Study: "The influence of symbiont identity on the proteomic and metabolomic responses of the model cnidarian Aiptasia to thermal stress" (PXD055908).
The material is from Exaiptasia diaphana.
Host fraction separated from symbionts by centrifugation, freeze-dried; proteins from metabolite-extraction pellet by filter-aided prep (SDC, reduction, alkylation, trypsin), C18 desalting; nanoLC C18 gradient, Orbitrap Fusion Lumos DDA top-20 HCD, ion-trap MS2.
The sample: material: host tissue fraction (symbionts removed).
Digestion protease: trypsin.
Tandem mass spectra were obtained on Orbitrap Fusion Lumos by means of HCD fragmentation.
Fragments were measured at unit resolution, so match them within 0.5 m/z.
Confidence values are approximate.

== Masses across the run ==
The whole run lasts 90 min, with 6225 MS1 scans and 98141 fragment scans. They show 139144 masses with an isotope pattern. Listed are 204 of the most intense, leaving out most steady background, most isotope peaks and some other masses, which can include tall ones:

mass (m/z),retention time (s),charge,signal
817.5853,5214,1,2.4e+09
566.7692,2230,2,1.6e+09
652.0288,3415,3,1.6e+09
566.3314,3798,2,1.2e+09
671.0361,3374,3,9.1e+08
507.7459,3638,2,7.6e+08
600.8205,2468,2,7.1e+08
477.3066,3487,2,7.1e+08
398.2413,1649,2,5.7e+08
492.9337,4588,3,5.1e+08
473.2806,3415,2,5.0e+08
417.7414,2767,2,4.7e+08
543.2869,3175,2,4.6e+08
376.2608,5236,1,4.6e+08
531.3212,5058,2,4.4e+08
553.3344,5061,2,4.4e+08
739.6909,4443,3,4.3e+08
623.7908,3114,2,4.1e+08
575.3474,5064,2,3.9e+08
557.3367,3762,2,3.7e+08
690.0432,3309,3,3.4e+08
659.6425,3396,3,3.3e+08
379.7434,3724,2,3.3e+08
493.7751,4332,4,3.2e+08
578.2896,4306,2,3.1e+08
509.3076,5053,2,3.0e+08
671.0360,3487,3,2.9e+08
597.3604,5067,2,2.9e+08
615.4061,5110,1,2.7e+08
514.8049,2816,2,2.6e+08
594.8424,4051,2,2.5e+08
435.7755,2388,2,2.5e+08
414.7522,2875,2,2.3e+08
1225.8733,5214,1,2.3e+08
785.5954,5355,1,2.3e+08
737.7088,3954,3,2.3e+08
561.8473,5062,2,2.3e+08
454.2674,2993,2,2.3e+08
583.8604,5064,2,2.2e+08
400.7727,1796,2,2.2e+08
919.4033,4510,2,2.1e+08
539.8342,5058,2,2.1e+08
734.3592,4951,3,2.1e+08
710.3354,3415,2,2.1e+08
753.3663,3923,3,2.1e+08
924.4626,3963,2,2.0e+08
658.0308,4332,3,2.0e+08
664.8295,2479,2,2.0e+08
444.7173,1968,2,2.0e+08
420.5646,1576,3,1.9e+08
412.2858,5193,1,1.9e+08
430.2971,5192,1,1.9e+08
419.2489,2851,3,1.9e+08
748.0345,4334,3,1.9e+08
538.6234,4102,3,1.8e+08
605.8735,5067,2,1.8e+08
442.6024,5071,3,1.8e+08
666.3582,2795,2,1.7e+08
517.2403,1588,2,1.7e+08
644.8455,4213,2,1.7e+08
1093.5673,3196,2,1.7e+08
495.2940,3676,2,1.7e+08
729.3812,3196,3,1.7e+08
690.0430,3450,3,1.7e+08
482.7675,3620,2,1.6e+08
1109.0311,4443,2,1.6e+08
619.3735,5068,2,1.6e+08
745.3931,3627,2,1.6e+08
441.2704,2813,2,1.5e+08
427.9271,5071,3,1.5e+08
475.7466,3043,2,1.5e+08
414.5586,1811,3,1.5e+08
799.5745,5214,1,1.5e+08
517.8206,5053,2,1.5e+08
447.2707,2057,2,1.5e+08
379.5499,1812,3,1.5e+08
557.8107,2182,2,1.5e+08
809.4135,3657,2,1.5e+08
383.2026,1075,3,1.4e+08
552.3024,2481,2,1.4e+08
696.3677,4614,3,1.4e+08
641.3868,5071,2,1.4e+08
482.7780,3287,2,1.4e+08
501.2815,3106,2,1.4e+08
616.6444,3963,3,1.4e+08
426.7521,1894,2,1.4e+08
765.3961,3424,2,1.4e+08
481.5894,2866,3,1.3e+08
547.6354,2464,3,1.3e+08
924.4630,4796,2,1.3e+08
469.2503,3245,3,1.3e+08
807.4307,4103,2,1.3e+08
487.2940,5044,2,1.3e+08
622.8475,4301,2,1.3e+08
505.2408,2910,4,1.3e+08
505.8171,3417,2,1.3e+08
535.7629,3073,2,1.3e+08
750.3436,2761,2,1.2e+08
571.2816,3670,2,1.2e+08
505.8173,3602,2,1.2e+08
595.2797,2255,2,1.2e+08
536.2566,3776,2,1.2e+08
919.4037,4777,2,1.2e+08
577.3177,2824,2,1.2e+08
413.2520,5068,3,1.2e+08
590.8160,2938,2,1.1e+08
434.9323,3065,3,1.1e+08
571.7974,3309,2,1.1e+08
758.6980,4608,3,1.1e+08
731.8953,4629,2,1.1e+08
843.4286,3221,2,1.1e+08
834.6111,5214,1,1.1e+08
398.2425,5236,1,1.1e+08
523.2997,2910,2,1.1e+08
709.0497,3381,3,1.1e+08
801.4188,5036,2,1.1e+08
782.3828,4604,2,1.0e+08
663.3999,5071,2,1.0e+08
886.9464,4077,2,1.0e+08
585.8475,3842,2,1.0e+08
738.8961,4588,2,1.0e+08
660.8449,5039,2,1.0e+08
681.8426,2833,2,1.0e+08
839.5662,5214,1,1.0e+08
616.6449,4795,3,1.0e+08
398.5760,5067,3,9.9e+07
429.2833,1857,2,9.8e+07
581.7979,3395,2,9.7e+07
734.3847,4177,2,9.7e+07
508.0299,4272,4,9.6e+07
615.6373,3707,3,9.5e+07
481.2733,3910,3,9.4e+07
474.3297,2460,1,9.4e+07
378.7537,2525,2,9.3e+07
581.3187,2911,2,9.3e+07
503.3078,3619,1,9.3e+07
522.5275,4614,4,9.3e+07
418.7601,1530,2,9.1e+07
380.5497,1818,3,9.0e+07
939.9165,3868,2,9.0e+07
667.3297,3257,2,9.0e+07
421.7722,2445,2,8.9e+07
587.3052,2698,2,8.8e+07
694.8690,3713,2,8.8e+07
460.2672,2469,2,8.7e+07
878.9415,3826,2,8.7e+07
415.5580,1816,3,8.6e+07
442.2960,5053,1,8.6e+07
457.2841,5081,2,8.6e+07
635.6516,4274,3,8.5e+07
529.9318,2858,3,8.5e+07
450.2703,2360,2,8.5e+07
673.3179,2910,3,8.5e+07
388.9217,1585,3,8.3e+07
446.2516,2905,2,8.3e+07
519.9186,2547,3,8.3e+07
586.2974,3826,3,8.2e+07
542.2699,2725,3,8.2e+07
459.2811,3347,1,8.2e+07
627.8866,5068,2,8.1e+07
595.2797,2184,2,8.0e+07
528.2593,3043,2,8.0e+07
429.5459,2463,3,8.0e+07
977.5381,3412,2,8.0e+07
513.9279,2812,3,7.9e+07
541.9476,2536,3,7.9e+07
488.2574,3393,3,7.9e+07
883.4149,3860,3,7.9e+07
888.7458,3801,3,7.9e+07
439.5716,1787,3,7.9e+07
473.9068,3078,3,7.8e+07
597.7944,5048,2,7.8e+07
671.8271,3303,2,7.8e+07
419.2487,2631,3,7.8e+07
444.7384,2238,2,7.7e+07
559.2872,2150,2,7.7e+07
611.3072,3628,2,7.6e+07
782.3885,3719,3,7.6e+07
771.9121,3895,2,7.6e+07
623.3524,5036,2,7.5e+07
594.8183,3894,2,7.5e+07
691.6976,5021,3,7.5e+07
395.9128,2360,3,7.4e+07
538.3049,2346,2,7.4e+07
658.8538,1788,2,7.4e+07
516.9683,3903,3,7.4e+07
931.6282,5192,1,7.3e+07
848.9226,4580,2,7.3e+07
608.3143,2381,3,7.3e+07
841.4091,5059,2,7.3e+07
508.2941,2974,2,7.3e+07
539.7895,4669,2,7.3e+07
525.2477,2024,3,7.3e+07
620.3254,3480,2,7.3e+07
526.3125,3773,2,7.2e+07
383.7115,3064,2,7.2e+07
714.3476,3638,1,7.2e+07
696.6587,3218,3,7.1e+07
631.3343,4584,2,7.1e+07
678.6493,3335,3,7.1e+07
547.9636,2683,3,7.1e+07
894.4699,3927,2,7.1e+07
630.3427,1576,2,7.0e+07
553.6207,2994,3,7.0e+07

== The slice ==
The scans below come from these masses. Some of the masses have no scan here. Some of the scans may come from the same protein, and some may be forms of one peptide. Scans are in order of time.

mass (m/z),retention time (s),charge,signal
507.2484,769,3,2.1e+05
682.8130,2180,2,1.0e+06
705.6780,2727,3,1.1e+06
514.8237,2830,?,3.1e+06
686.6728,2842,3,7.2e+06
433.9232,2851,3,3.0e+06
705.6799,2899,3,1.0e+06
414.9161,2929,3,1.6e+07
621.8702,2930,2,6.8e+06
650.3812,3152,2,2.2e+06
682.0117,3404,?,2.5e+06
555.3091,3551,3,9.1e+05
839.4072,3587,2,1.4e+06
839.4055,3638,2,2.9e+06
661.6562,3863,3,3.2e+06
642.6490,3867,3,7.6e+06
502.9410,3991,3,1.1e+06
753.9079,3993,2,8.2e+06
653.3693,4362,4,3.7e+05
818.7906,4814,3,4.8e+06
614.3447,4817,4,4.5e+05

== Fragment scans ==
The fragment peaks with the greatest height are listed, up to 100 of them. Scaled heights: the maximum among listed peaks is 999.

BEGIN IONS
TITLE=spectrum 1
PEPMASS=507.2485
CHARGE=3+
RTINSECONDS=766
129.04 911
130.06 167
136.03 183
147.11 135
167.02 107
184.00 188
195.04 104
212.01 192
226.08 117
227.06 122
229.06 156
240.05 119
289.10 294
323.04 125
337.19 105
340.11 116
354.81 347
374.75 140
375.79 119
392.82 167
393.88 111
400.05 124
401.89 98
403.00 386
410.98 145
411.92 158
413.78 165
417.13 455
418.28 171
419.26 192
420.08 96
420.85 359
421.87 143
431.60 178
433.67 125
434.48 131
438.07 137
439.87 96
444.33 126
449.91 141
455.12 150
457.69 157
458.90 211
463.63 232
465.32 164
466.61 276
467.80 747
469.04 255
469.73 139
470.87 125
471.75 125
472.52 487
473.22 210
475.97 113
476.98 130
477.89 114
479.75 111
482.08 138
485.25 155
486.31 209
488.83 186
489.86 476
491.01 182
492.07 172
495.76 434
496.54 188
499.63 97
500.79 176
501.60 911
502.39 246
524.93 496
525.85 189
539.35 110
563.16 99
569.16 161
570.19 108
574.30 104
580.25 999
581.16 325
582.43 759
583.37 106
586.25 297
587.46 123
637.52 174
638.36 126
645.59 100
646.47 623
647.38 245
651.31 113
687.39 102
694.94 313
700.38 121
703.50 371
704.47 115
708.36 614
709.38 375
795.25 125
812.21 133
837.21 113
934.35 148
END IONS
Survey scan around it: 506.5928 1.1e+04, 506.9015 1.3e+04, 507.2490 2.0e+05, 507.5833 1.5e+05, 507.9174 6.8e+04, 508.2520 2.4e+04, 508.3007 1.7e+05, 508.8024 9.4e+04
Possible peptides:
1. NNKDNPEKYQGGR - 0.99
Source protein: Protein disulfide-isomerase (A0A913YKW8)
Explained peaks: 289.10 y_3 | 417.13 y_4 | 580.25 y_5 | 708.36 y_6 | 354.81 y_6^2 | 419.26 y_7^2 | 467.80 y_8^2 | 524.93 y_9^2 | 582.43 y_10^2 | 646.47 y_11^2 | 703.50 y_12^2 | 229.06 b_2 | 586.25 b_5 | 212.01 b_2-NH3 | 340.11 b_3-NH3 | 455.12 b_4-NH3 | 569.16 b_5-NH3 | 501.60 parent-H2O^3 | 136.03 imm. Y | 418.28 y_4 13C | 581.16 y_5 13C

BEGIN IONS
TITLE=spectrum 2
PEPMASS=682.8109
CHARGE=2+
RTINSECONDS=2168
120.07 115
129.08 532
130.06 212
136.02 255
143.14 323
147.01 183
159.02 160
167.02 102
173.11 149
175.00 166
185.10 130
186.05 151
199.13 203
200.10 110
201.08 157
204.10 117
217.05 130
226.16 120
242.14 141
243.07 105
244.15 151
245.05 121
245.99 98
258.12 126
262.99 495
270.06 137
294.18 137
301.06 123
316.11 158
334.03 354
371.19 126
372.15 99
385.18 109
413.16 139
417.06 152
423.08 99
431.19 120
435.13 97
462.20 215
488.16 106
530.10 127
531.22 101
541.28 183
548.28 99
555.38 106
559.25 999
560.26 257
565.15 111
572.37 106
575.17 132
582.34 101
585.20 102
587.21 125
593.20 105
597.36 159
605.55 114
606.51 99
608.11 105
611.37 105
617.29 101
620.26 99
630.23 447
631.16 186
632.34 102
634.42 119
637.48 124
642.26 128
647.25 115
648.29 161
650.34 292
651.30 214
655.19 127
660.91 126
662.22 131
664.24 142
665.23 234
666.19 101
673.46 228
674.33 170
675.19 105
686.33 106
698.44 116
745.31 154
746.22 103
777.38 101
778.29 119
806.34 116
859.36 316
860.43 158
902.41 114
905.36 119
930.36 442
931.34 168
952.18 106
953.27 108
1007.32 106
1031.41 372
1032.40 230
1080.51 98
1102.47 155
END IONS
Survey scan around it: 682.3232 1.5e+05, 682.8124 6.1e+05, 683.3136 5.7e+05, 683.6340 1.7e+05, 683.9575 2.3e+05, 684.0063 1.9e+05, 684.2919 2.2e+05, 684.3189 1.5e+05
Possible peptides:
1. M[+15.9949]DATANDAPPAFK - 0.99
Source protein: Protein disulfide-isomerase (A0A913YKW8)
Explained peaks: 147.01 y_1 | 294.18 y_2 | 462.20 y_4 | 559.25 y_5 | 630.23 y_6 | 745.31 y_7 | 859.36 y_8 | 930.36 y_9 | 1031.41 y_10 | 1102.47 y_11 | 262.99 b_2 | 334.03 b_3 | 435.13 b_4 | 129.08 y_1-H2O | 541.28 y_5-H2O | 417.06 b_4-H2O | 488.16 b_5-H2O | 316.11 b_3-H2O or y_6^2 | 120.07 imm. F | 560.26 y_5 13C | 631.16 y_6 13C | 860.43 y_8 13C | 931.34 y_9 13C | 1032.40 y_10 13C

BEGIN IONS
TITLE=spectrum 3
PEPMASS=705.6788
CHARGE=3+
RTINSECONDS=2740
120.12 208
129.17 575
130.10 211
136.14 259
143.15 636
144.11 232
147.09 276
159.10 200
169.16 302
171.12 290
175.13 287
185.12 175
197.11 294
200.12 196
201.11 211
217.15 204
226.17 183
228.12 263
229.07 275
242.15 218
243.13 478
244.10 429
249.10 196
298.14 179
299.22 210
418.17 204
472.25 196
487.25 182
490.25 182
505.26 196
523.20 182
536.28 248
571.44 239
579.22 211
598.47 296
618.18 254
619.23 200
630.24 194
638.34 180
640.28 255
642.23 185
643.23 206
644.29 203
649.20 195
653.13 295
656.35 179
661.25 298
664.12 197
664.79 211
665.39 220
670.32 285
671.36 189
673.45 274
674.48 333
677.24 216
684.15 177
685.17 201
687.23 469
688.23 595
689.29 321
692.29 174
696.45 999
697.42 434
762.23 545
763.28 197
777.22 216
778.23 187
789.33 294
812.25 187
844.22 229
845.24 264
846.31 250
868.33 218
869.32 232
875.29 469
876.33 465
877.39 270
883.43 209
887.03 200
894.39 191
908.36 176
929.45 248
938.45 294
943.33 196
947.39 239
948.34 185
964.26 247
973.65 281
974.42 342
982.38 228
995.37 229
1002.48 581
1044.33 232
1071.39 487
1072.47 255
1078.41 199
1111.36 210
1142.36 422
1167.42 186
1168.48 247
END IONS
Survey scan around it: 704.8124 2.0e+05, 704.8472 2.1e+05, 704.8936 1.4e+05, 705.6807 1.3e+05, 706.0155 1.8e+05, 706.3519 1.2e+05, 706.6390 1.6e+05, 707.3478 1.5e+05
Possible peptides:
1. LDE[+57.0215]DKDAVTPVITNEAGDR - 0.20
2. LDED[+57.0215]KDAVTPVITNEAGDR - 0.20
3. LDEDKD[+57.0215]AVTPVITNEAGDR - 0.15
4. [+57.0215]-LDEDKDAVTPVITNEAGDR - 0.10
Positional isomers that this scan does not fully resolve.
Source protein: Protein disulfide-isomerase (A0A913YKW8), if the peptide is right
Explained peaks for the leading candidate: 175.13 y_1 | 418.17 y_4 | 661.25 y_6 | 762.23 y_7 | 875.29 y_8 | 974.42 y_9 | 1071.39 y_10 | 536.28 y_10^2 | 229.07 b_2 | 844.22 b_7 | 943.33 b_8 | 472.25 b_8^2 | 1044.33 b_9 | 571.44 b_10^2 | 677.24 b_12^2 | 643.23 y_6-H2O | 763.28 y_7 13C | 1072.47 y_10 13C

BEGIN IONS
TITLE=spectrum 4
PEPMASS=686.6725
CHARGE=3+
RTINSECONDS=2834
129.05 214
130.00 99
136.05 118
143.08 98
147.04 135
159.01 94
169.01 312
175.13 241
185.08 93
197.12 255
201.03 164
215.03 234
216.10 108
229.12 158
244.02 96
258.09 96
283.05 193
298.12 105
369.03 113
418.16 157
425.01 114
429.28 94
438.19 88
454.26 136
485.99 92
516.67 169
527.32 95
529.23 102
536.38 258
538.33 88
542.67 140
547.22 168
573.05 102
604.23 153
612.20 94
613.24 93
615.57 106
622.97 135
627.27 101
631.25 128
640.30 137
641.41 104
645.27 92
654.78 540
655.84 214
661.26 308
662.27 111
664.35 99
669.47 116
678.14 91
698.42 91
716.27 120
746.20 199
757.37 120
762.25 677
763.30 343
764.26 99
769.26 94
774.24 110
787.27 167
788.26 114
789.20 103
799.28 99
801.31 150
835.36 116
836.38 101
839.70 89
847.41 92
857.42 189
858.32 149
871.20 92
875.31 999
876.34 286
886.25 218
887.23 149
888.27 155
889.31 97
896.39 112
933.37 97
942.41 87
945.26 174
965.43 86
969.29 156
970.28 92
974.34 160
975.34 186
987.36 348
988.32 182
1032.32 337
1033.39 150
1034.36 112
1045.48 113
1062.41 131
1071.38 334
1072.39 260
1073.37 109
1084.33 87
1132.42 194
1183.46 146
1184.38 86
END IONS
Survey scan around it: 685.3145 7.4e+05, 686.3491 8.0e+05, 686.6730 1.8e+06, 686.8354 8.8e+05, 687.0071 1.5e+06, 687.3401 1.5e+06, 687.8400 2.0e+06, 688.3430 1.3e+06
Possible peptides:
1. LDEDKDAVTPVITNEAGDR - 0.99
Source protein: Protein disulfide-isomerase (A0A913YKW8)
Explained peaks: 175.13 y_1 | 418.16 y_4 | 547.22 y_5 | 661.26 y_6 | 762.25 y_7 | 875.31 y_8 | 974.34 y_9 | 1071.38 y_10 | 536.38 y_10^2 | 229.12 b_2 | 716.27 b_6 | 787.27 b_7 | 886.25 b_8 | 987.36 b_9 | 1084.33 b_10 | 542.67 b_10^2 | 1183.46 b_11 | 942.41 b_18^2 | 769.26 b_7-H2O | 201.03 a_2 | 662.27 y_6 13C | 763.30 y_7 13C | 876.34 y_8 13C | 887.23 b_8 13C | 988.32 b_9 13C | 1072.39 y_10 13C | 1184.38 b_11 13C

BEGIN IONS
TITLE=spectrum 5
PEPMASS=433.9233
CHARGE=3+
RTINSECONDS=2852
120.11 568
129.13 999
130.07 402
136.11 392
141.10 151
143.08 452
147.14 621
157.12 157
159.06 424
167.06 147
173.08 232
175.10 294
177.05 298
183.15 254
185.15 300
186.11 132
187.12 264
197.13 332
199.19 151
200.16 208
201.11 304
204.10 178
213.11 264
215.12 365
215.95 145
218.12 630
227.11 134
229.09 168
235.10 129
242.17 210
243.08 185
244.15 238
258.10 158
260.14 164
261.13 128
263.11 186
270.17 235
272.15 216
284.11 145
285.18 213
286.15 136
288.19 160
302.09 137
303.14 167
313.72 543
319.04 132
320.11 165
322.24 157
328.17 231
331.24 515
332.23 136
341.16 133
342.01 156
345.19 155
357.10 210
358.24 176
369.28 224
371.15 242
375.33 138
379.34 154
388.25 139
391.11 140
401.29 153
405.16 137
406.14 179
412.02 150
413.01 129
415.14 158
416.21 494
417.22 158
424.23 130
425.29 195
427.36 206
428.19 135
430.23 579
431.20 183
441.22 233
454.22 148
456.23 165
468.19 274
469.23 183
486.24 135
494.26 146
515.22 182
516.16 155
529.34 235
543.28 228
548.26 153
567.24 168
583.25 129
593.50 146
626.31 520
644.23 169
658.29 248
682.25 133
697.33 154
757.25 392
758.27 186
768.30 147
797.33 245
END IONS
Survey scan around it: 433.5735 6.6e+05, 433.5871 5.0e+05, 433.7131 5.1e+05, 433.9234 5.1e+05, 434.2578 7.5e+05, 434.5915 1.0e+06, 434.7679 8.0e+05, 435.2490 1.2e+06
Possible peptides:
1. LKDVED[+57.0215]IVIAK - 0.45
2. LKDVE[+57.0215]DIVIAK - 0.25
Positional isomers that this scan does not fully resolve.
Source protein: Protein disulfide-isomerase (A0A913YKW8), if the peptide is right
Explained peaks for the leading candidate: 147.14 y_1 | 218.12 y_2 | 331.24 y_3 | 430.23 y_4 | 543.28 y_5 | 272.15 y_5^2 | 242.17 b_2 | 357.10 b_3 | 456.23 b_4 | 757.25 b_6 | 379.34 b_6^2 | 129.13 y_1-H2O | 200.16 y_2-H2O | 431.20 y_4 13C | 758.27 b_6 13C

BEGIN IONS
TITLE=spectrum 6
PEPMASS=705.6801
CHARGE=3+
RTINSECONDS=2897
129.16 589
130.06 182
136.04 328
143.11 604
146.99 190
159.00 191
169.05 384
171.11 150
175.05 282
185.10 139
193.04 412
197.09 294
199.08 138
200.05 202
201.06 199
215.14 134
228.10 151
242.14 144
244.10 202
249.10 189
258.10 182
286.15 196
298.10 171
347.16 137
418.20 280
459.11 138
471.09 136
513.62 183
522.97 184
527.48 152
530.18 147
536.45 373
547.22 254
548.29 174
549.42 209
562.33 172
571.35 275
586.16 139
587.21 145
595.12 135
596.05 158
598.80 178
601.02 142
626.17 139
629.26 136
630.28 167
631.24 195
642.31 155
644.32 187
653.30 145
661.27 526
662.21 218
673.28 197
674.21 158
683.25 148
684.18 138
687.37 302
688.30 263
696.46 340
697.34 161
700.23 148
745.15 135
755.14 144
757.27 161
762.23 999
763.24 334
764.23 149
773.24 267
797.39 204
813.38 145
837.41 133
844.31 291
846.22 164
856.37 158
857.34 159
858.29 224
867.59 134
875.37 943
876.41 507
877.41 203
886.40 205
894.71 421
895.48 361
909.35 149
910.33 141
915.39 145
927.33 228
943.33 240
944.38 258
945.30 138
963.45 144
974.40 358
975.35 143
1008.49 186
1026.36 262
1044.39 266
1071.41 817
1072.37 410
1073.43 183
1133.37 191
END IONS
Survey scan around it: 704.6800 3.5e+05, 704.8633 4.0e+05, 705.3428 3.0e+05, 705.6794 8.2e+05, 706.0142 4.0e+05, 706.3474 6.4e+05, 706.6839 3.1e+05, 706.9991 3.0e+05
Relative to scan 4, this peptide measures about 57.02 Da heavier. The peaks in common include scan 4's y_4, y_5, y_6, y_7, y_8, y_9, y_10 and y_10^2. Moved by the same mass: scan 4's b_2 to 286.15, b_6 to 773.24, b_7 to 844.31, b_8 to 943.33, b_9 to 1044.39.
Possible peptides:
1. [+57.0215]-LDEDKDAVTPVITNEAGDR - 0.55
2. LD[+57.0215]EDKDAVTPVITNEAGDR - 0.25
Positional isomers that this scan does not fully resolve.
Source protein: Protein disulfide-isomerase (A0A913YKW8)
Explained peaks for the leading candidate: 175.05 y_1 | 347.16 y_3 | 418.20 y_4 | 547.22 y_5 | 661.27 y_6 | 762.23 y_7 | 875.37 y_8 | 974.40 y_9 | 1071.41 y_10 | 536.45 y_10^2 | 171.11 b_1 | 286.15 b_2 | 530.18 b_4 | 773.24 b_6 | 844.31 b_7 | 943.33 b_8 | 1044.39 b_9 | 522.97 b_9^2 | 571.35 b_10^2 | 857.34 y_8-H2O | 858.29 y_8-NH3 | 1026.36 b_9-H2O | 143.11 a_1 | 258.10 a_2 | 630.28 a_5 | 915.39 y_17^2 or a_8 | 662.21 y_6 13C | 763.24 y_7 13C | 876.41 y_8 13C | 975.35 y_9 13C | 1072.37 y_10 13C

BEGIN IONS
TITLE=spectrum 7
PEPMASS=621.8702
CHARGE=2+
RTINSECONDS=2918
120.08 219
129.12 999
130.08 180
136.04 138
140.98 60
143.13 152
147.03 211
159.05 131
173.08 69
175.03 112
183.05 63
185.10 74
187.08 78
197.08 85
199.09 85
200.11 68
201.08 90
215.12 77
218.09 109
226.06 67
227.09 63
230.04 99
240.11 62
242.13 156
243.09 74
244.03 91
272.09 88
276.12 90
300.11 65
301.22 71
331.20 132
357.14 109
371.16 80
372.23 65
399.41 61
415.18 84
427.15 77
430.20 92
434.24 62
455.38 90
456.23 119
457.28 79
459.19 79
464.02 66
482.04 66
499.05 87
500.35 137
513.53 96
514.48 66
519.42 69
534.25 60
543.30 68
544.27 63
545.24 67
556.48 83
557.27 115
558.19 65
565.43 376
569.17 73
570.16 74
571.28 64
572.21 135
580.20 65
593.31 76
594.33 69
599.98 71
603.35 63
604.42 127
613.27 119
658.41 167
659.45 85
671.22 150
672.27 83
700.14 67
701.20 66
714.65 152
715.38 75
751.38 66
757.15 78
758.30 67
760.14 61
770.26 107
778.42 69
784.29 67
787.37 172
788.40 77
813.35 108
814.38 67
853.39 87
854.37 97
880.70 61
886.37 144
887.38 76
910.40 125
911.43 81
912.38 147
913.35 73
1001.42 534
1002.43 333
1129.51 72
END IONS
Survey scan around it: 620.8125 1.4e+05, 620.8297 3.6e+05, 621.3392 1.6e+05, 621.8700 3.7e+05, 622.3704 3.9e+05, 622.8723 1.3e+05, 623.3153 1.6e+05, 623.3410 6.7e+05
Possible peptides:
1. LKDVEDIVIAK - 0.99
Source protein: Protein disulfide-isomerase (A0A913YKW8)
Explained peaks: 147.03 y_1 | 218.09 y_2 | 331.20 y_3 | 430.20 y_4 | 543.30 y_5 | 272.09 y_5^2 | 658.41 y_6 | 787.37 y_7 | 886.37 y_8 | 1001.42 y_9 | 1129.51 y_10 | 565.43 y_10^2 | 242.13 b_2 | 357.14 b_3 | 456.23 b_4 | 813.35 b_7 | 912.38 b_8 | 129.12 y_1-H2O | 201.08 y_2-NH3 | 557.27 a_5 | 659.45 y_6 13C | 788.40 y_7 13C | 814.38 b_7 13C | 887.38 y_8 13C | 913.35 b_8 13C | 1002.43 y_9 13C

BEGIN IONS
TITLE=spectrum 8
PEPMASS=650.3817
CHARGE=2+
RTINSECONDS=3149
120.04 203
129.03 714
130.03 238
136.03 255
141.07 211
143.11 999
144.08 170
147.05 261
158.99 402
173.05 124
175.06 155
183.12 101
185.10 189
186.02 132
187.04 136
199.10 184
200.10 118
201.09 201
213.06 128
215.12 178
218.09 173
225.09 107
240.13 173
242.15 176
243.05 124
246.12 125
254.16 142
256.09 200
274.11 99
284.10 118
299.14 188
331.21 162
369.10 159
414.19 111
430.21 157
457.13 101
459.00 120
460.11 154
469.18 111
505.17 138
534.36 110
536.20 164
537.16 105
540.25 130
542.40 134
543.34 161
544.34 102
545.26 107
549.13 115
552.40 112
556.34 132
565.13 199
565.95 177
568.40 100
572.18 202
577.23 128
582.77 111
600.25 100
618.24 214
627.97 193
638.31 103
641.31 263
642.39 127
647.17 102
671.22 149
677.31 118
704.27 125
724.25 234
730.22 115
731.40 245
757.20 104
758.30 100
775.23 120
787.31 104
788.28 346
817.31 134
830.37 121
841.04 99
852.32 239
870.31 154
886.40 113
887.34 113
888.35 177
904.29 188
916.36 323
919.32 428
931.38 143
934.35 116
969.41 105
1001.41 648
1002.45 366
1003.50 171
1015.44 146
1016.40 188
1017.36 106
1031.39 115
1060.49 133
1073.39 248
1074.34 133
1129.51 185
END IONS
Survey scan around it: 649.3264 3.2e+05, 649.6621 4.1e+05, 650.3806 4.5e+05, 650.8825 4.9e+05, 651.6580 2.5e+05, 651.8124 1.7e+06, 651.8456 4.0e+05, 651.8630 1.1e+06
Compared with scan 7, the neutral mass is about 57.02 Da heavier. Shared peaks include that scan's y_2, y_3, y_4, y_5, y_7, y_8, y_9 and y_10. Moved by the same mass: that scan's b_2 to 299.14, b_3 to 414.19, b_7 to 870.31, b_8 to 969.41.
Possible peptides:
1. [+57.0215]-LKDVEDIVIAK - 0.85
Source protein: Protein disulfide-isomerase (A0A913YKW8)
Explained peaks: 147.05 y_1 | 218.09 y_2 | 331.21 y_3 | 430.21 y_4 | 543.34 y_5 | 787.31 y_7 | 886.40 y_8 | 1001.41 y_9 | 1129.51 y_10 | 299.14 b_2 | 414.19 b_3 | 870.31 b_7 | 969.41 b_8 | 129.03 y_1-H2O | 143.11 a_1 | 1002.45 y_9 13C

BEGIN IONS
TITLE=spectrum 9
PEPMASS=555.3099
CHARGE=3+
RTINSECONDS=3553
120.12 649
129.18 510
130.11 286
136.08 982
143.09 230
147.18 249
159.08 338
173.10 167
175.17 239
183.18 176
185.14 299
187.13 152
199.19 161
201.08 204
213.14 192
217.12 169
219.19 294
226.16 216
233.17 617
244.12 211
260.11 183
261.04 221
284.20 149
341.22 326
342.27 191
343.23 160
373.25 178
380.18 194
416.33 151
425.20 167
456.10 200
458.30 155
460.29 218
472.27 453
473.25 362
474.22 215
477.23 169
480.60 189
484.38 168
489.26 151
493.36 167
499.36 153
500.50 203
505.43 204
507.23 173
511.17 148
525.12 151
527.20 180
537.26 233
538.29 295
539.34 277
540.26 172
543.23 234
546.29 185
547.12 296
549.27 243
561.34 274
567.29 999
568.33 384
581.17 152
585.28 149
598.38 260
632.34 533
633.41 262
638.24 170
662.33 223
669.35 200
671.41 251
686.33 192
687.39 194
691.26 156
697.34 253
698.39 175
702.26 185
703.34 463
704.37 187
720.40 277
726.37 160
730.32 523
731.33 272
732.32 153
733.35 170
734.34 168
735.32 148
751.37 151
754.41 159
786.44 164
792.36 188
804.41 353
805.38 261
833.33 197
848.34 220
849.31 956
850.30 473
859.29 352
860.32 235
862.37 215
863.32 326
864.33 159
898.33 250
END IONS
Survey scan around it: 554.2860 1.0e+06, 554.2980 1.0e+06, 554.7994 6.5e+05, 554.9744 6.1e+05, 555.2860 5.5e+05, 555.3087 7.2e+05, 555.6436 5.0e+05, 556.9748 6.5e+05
Possible peptides:
1. RLAPEYETAATSLLK as its M+1 isotope - 0.99
Source protein: Protein disulfide-isomerase (A0A913YKW8)
Explained peaks: 260.11 y_2 | 373.25 y_3 | 460.29 y_4 | 561.34 y_5 | 632.34 y_6 | 703.34 y_7 | 804.41 y_8 | 697.34 y_13^2 | 341.22 b_3 | 567.29 b_5 | 730.32 b_6 | 859.29 b_7 | 129.18 a_1 or y_1-H2O | 136.08 imm. Y | 568.33 b_5 13C | 633.41 y_6 13C | 704.37 y_7 13C | 731.33 b_6 13C | 860.32 b_7 13C

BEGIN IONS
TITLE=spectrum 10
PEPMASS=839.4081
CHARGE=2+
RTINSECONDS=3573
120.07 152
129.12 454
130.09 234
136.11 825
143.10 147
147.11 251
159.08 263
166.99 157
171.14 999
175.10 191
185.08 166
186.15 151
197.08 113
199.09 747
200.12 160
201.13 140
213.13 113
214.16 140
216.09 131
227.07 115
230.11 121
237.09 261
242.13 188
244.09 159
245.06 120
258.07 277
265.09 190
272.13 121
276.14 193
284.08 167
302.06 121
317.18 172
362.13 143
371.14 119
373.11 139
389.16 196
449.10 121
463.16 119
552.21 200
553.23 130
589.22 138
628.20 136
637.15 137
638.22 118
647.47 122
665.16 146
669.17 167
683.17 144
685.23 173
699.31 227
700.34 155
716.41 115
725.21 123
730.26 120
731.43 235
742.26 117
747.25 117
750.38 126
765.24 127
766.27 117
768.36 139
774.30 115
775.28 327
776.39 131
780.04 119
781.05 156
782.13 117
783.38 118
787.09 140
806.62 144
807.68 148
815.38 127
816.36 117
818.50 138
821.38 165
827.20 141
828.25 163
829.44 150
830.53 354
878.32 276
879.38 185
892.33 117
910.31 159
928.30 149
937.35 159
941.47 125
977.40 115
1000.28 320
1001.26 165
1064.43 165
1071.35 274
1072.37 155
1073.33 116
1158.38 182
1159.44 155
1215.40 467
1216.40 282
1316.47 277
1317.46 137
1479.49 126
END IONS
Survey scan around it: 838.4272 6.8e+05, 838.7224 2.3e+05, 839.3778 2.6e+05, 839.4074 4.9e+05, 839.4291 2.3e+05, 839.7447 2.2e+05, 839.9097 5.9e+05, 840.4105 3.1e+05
Possible peptides:
1. VVYTGSAD[+57.0215]EFYIEK - 0.70
2. VVYTGSADE[+57.0215]FYIEK - 0.15
Positional isomers that this scan does not fully resolve.
Source protein: Protein disulfide-isomerase (A0A913YKW8)
Explained peaks for the leading candidate: 147.11 y_1 | 276.14 y_2 | 389.16 y_3 | 552.21 y_4 | 699.31 y_5 | 828.25 y_6 | 1000.28 y_7 | 1071.35 y_8 | 1158.38 y_9 | 1215.40 y_10 | 1316.47 y_11 | 1479.49 y_12 | 199.09 b_2 | 362.13 b_3 | 463.16 b_4 | 129.12 y_1-H2O | 258.07 y_2-H2O | 371.14 y_3-H2O | 589.22 b_6-H2O | 171.14 a_2 | 830.53 parent-H2O^2 | 120.07 imm. F | 136.11 imm. Y | 1001.26 y_7 13C | 1072.37 y_8 13C | 1159.44 y_9 13C | 1216.40 y_10 13C | 1317.46 y_11 13C

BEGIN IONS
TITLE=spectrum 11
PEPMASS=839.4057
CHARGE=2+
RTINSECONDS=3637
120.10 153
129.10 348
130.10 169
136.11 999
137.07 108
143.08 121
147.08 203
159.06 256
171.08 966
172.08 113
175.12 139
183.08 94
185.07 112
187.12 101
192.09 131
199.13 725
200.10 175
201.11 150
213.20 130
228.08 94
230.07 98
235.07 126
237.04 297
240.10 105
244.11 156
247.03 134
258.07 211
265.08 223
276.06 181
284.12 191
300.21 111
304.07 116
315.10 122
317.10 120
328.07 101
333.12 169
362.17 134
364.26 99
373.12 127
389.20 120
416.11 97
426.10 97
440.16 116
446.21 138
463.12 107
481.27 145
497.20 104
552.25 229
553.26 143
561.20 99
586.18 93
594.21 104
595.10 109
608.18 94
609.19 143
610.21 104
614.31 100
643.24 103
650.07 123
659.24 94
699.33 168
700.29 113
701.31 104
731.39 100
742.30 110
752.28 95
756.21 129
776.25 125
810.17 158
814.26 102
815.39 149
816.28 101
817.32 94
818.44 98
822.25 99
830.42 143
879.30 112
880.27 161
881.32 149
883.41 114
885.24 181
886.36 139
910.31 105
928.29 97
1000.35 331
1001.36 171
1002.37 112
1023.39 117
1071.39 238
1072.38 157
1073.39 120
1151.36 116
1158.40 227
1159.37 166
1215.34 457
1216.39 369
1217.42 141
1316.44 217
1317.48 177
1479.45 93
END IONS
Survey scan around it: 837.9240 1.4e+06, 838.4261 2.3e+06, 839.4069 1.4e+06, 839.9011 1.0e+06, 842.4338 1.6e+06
Possible peptides:
1. VVYTGSADE[+57.0215]FYIEK - 0.50
2. VVYTGSADEFYIE[+57.0215]K - 0.15
3. VVYTGSAD[+57.0215]EFYIEK - 0.10
Positional isomers that this scan does not fully resolve.
Source protein: Protein disulfide-isomerase (A0A913YKW8), if the peptide is right
Explained peaks for the leading candidate: 147.08 y_1 | 276.06 y_2 | 389.20 y_3 | 552.25 y_4 | 699.33 y_5 | 885.24 y_6 | 1000.35 y_7 | 1071.39 y_8 | 1158.40 y_9 | 1215.34 y_10 | 608.18 y_10^2 | 1316.44 y_11 | 1479.45 y_12 | 199.13 b_2 | 362.17 b_3 | 463.12 b_4 | 129.10 y_1-H2O | 258.07 y_2-H2O | 171.08 a_2 | 830.42 parent-H2O^2 | 120.10 imm. F | 136.11 imm. Y | 1001.36 y_7 13C | 1072.38 y_8 13C | 1159.37 y_9 13C | 1216.39 y_10 13C | 1317.48 y_11 13C

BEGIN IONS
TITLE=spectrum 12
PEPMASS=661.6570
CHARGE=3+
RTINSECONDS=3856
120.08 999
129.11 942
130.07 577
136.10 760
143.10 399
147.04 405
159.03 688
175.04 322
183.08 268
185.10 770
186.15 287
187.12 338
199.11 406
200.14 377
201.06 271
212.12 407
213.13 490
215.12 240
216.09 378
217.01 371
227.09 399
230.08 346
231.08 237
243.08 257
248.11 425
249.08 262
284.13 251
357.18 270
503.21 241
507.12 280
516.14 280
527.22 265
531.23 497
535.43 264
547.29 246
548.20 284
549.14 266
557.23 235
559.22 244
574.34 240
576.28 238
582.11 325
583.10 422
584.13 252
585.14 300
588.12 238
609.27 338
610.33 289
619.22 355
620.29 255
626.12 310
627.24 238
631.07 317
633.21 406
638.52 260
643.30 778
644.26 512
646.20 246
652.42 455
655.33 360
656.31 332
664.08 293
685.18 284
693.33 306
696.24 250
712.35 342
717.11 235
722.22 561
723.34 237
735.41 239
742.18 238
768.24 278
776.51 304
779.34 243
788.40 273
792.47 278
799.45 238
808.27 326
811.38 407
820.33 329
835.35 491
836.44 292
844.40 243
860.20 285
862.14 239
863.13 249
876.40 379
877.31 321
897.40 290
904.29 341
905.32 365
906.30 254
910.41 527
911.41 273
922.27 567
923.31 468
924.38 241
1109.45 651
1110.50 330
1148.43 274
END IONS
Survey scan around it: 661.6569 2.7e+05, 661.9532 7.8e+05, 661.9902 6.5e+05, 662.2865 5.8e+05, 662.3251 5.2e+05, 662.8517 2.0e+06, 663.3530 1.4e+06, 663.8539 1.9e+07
Possible peptides:
1. YTFAHTSNPELLE[+57.0215]EFK - 0.40
2. YTFAHTSNPELLEE[+57.0215]FK - 0.35
Positional isomers that this scan does not fully resolve.
Source protein: Protein disulfide-isomerase (A0A913YKW8), if the peptide is right
Explained peaks for the leading candidate: 147.04 y_1 | 609.27 y_4 | 722.22 y_5 | 835.35 y_6 | 531.23 y_8^2 | 588.12 y_9^2 | 860.20 y_14^2 | 910.41 y_15^2 | 808.27 b_7 | 922.27 b_8 | 1148.43 b_10 | 120.08 imm. F | 136.10 imm. Y | 723.34 y_5 13C | 836.44 y_6 13C

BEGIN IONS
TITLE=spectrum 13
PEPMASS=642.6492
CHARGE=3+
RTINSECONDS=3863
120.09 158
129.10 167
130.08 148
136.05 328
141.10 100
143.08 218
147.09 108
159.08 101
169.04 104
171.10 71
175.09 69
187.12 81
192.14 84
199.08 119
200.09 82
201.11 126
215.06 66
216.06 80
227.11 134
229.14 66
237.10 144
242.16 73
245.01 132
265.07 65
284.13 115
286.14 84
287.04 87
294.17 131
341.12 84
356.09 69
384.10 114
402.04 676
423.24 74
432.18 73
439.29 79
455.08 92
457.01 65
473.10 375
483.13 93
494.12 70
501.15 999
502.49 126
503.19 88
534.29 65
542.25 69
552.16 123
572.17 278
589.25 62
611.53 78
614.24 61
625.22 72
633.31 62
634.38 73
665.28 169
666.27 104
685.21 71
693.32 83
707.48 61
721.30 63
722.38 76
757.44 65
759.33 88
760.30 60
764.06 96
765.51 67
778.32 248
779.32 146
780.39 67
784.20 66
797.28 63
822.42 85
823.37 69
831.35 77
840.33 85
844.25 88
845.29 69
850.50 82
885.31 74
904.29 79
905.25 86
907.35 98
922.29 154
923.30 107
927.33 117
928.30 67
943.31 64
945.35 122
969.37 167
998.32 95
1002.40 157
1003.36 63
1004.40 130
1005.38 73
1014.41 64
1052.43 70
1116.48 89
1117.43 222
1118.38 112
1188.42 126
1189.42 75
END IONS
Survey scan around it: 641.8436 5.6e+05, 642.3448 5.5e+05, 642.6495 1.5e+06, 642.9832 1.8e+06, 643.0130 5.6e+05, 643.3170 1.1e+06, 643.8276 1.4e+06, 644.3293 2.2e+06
Possible peptides:
1. YTFAHTSNPELLEEFK - 0.99
Source protein: Protein disulfide-isomerase (A0A913YKW8)
Explained peaks: 147.09 y_1 | 294.17 y_2 | 423.24 y_3 | 552.16 y_4 | 665.28 y_5 | 778.32 y_6 | 907.35 y_7 | 1004.40 y_8 | 503.19 y_8^2 | 722.38 y_12^2 | 831.35 y_14^2 | 265.07 b_2 | 483.13 b_4 | 721.30 b_6 | 922.29 b_8 | 822.42 y_14-H2O^2 | 904.29 b_8-H2O | 501.15 b_9-H2O^2 | 237.10 a_2 | 384.10 a_3 | 455.08 a_4 | 120.09 imm. F | 136.05 imm. Y | 779.32 y_6 13C | 923.30 b_8 13C | 1005.38 y_8 13C

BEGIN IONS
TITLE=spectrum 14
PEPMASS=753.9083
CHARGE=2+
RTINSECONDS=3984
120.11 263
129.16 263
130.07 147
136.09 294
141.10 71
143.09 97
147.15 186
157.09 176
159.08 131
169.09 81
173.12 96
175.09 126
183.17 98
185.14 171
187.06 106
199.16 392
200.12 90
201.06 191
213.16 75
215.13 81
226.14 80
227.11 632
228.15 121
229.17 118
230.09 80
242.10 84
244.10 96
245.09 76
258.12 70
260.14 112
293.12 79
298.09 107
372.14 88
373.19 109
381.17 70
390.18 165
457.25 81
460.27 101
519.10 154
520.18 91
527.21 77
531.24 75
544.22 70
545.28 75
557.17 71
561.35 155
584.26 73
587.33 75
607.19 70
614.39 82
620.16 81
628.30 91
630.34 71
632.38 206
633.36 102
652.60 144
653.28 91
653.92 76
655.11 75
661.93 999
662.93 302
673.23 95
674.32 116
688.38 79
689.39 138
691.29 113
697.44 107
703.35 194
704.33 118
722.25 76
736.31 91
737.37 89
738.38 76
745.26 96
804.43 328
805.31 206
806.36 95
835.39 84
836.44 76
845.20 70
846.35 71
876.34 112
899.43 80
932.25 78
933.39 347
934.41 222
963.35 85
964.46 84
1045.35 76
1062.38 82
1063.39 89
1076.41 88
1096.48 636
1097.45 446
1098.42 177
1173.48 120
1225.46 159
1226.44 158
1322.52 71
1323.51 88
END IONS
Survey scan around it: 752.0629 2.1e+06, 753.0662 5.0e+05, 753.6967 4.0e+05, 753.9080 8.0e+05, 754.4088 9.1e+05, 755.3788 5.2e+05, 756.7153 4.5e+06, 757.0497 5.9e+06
Possible peptides:
1. LAPEYETAATSLLK - 0.99
Source protein: Protein disulfide-isomerase (A0A913YKW8)
Explained peaks: 147.15 y_1 | 260.14 y_2 | 373.19 y_3 | 460.27 y_4 | 561.35 y_5 | 632.38 y_6 | 804.43 y_8 | 933.39 y_9 | 1096.48 y_10 | 1225.46 y_11 | 1322.52 y_12 | 661.93 y_12^2 | 697.44 y_13^2 | 185.14 b_2 | 129.16 y_1-H2O | 242.10 y_2-H2O | 544.22 y_5-NH3 | 614.39 y_6-H2O | 688.38 y_13-H2O^2 | 157.09 a_2 | 703.35 b_6 or y_7 | 136.09 imm. Y | 633.36 y_6 13C | 805.31 y_8 13C | 934.41 y_9 13C | 1097.45 y_10 13C

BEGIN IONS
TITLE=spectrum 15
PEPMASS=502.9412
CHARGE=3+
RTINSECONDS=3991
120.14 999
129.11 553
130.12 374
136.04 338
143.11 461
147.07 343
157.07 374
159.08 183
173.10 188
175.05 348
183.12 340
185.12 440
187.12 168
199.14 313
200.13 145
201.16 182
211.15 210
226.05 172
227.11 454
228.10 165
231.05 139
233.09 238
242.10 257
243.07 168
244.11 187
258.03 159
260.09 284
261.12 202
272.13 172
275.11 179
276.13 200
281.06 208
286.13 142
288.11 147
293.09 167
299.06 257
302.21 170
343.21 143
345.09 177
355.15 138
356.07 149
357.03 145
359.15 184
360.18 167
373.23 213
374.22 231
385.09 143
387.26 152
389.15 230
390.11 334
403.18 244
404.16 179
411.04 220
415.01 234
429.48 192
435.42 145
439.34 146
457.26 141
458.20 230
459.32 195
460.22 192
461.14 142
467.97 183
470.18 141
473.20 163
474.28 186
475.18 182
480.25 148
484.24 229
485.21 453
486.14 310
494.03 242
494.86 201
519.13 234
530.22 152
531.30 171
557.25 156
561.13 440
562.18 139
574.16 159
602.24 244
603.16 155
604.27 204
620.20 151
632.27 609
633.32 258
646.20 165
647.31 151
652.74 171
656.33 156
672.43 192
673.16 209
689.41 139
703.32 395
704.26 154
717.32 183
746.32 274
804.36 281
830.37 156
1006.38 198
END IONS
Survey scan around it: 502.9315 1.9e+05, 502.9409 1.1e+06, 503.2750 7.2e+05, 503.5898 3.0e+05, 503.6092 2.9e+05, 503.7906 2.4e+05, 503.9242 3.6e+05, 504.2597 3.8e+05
Same neutral mass as scan 14, at another charge and at about the same time. Recurring here: that scan's b_2, y_1, y_2, y_3, y_5 and y_6.
Possible peptides:
1. LAPEYETAATSLLK - 0.99
Source protein: Protein disulfide-isomerase (A0A913YKW8)
Explained peaks: 147.07 y_1 | 260.09 y_2 | 373.23 y_3 | 561.13 y_5 | 632.27 y_6 | 185.12 b_2 | 411.04 b_4 | 574.16 b_5 | 129.11 y_1-H2O | 242.10 y_2-H2O | 157.07 a_2 | 703.32 y_7 or b_6 | 804.36 y_8 or b_7 | 136.04 imm. Y | 562.18 y_5 13C | 633.32 y_6 13C

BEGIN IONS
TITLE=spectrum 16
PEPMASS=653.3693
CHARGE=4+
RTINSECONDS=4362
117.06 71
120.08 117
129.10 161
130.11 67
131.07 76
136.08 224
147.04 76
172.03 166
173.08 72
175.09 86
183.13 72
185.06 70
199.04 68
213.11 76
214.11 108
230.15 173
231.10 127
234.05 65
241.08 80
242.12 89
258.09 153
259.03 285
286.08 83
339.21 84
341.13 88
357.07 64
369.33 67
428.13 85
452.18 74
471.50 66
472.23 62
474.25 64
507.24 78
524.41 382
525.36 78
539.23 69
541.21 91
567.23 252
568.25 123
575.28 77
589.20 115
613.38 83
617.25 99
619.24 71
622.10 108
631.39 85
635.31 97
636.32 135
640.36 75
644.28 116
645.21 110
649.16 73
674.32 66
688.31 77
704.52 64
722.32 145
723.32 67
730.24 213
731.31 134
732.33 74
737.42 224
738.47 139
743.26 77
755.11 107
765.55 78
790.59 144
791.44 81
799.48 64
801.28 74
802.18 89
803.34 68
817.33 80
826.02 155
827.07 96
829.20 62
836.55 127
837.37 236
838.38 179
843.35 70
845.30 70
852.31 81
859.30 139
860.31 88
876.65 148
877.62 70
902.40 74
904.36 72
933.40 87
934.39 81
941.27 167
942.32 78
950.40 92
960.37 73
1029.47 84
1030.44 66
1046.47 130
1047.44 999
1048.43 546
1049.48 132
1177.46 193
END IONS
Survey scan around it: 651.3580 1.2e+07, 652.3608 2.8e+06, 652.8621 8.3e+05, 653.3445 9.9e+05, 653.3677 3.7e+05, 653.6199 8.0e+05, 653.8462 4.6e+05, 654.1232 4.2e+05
Possible peptides:
1. RLAPEYETAATSLLKNDPPVLLAK - 0.98
Source protein: Protein disulfide-isomerase (A0A913YKW8)
Explained peaks: 147.04 y_1 | 640.36 y_6 | 737.42 y_7 | 369.33 y_7^2 | 852.31 y_8 | 704.52 y_13^2 | 755.11 y_14^2 | 790.59 y_15^2 | 826.02 y_16^2 | 876.65 y_17^2 | 941.27 y_18^2 | 341.13 b_3 | 567.23 b_5 | 730.24 b_6 | 859.30 b_7 | 960.37 b_8 | 242.12 a_2 | 129.10 a_1 or y_1-H2O | 136.08 imm. Y | 568.25 b_5 13C | 738.47 y_7 13C | 860.31 b_7 13C

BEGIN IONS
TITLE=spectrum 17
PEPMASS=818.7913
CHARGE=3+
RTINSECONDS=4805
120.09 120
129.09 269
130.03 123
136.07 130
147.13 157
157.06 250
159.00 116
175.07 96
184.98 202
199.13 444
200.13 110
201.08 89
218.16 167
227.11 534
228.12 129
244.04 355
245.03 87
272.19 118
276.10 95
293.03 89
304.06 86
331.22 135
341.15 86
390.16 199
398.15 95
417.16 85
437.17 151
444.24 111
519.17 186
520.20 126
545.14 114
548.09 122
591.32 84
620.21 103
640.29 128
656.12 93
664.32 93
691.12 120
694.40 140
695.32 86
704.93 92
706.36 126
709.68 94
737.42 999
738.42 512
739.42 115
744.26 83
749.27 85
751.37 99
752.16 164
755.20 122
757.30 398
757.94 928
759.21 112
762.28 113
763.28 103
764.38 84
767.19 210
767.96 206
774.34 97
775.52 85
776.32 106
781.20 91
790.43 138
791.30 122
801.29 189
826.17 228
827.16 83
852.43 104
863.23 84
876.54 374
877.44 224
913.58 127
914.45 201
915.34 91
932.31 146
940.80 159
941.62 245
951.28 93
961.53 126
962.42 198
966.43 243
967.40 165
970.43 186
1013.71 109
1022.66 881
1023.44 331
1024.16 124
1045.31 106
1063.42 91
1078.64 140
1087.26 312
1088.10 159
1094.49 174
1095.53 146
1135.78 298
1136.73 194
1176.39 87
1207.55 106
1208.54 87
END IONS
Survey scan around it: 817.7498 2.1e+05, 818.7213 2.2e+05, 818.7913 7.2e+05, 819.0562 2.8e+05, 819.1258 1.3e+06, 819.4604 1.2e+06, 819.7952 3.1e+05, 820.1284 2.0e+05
Relative to scan 16, this peptide measures about 156.10 Da lighter. Recurring here: scan 16's y_1, y_6, y_7, y_8, y_14^2, y_15^2, y_16^2 and y_17^2. Shifted by that mass: that scan's b_3 to 184.98 (b_2 here).
Possible peptides:
1. LAPEYETAATSLLKNDPPVLLAK - 0.99
Source protein: Protein disulfide-isomerase (A0A913YKW8)
Explained peaks: 147.13 y_1 | 218.16 y_2 | 331.22 y_3 | 444.24 y_4 | 640.29 y_6 | 737.42 y_7 | 852.43 y_8 | 966.43 y_9 | 1094.49 y_10 | 1207.55 y_11 | 755.20 y_14^2 | 790.43 y_15^2 | 826.17 y_16^2 | 876.54 y_17^2 | 1022.66 y_19^2 | 1087.26 y_20^2 | 1135.78 y_21^2 | 757.30 y_21^3 | 184.98 b_2 | 157.06 a_2 | 136.07 imm. Y | 738.42 y_7 13C | 967.40 y_9 13C | 1095.53 y_10 13C | 1208.54 y_11 13C

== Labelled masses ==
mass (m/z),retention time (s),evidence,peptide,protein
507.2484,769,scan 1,NNKDNPEKYQGGR,Protein disulfide-isomerase (A0A913YKW8)
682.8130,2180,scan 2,M[+15.9949]DATANDAPPAFK,Protein disulfide-isomerase (A0A913YKW8)
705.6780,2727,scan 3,LDE[+57.0215]DKDAVTPVITNEAGDR (only a guess),"Protein disulfide-isomerase (A0A913YKW8), if the peptide is right"
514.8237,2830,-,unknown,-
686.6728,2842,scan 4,LDEDKDAVTPVITNEAGDR,Protein disulfide-isomerase (A0A913YKW8)
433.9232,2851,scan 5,LKDVED[+57.0215]IVIAK (only a guess),"Protein disulfide-isomerase (A0A913YKW8), if the peptide is right"
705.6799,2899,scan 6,[+57.0215]-LDEDKDAVTPVITNEAGDR (site uncertain),Protein disulfide-isomerase (A0A913YKW8)
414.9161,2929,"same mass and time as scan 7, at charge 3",LKDVEDIVIAK,Protein disulfide-isomerase (A0A913YKW8)
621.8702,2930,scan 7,LKDVEDIVIAK,Protein disulfide-isomerase (A0A913YKW8)
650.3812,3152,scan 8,[+57.0215]-LKDVEDIVIAK,Protein disulfide-isomerase (A0A913YKW8)
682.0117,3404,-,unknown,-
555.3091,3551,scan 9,RLAPEYETAATSLLK as its M+1 isotope,Protein disulfide-isomerase (A0A913YKW8)
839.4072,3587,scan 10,VVYTGSAD[+57.0215]EFYIEK (site uncertain),Protein disulfide-isomerase (A0A913YKW8)
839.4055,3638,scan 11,VVYTGSADE[+57.0215]FYIEK (only a guess),"Protein disulfide-isomerase (A0A913YKW8), if the peptide is right"
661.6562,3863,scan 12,YTFAHTSNPELLE[+57.0215]EFK (only a guess),"Protein disulfide-isomerase (A0A913YKW8), if the peptide is right"
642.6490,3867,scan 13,YTFAHTSNPELLEEFK,Protein disulfide-isomerase (A0A913YKW8)
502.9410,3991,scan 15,LAPEYETAATSLLK,Protein disulfide-isomerase (A0A913YKW8)
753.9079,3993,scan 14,LAPEYETAATSLLK,Protein disulfide-isomerase (A0A913YKW8)
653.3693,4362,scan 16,RLAPEYETAATSLLKNDPPVLLAK,Protein disulfide-isomerase (A0A913YKW8)
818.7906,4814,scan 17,LAPEYETAATSLLKNDPPVLLAK,Protein disulfide-isomerase (A0A913YKW8)
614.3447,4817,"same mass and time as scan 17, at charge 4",LAPEYETAATSLLKNDPPVLLAK,Protein disulfide-isomerase (A0A913YKW8)

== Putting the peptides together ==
- Scans 1, 2, 4, 6, 7, 8, 9, 10, 13, 14, 15, 16 and 17: 10 peptides of Protein disulfide-isomerase (A0A913YKW8). These scans cover residues 890-913, 1015-1030, 1052-1065, 1146-1164, 1250-1273 and 1286-1298 of its 1328 residues. Scans 3, 5, 11 and 12 may belong here too.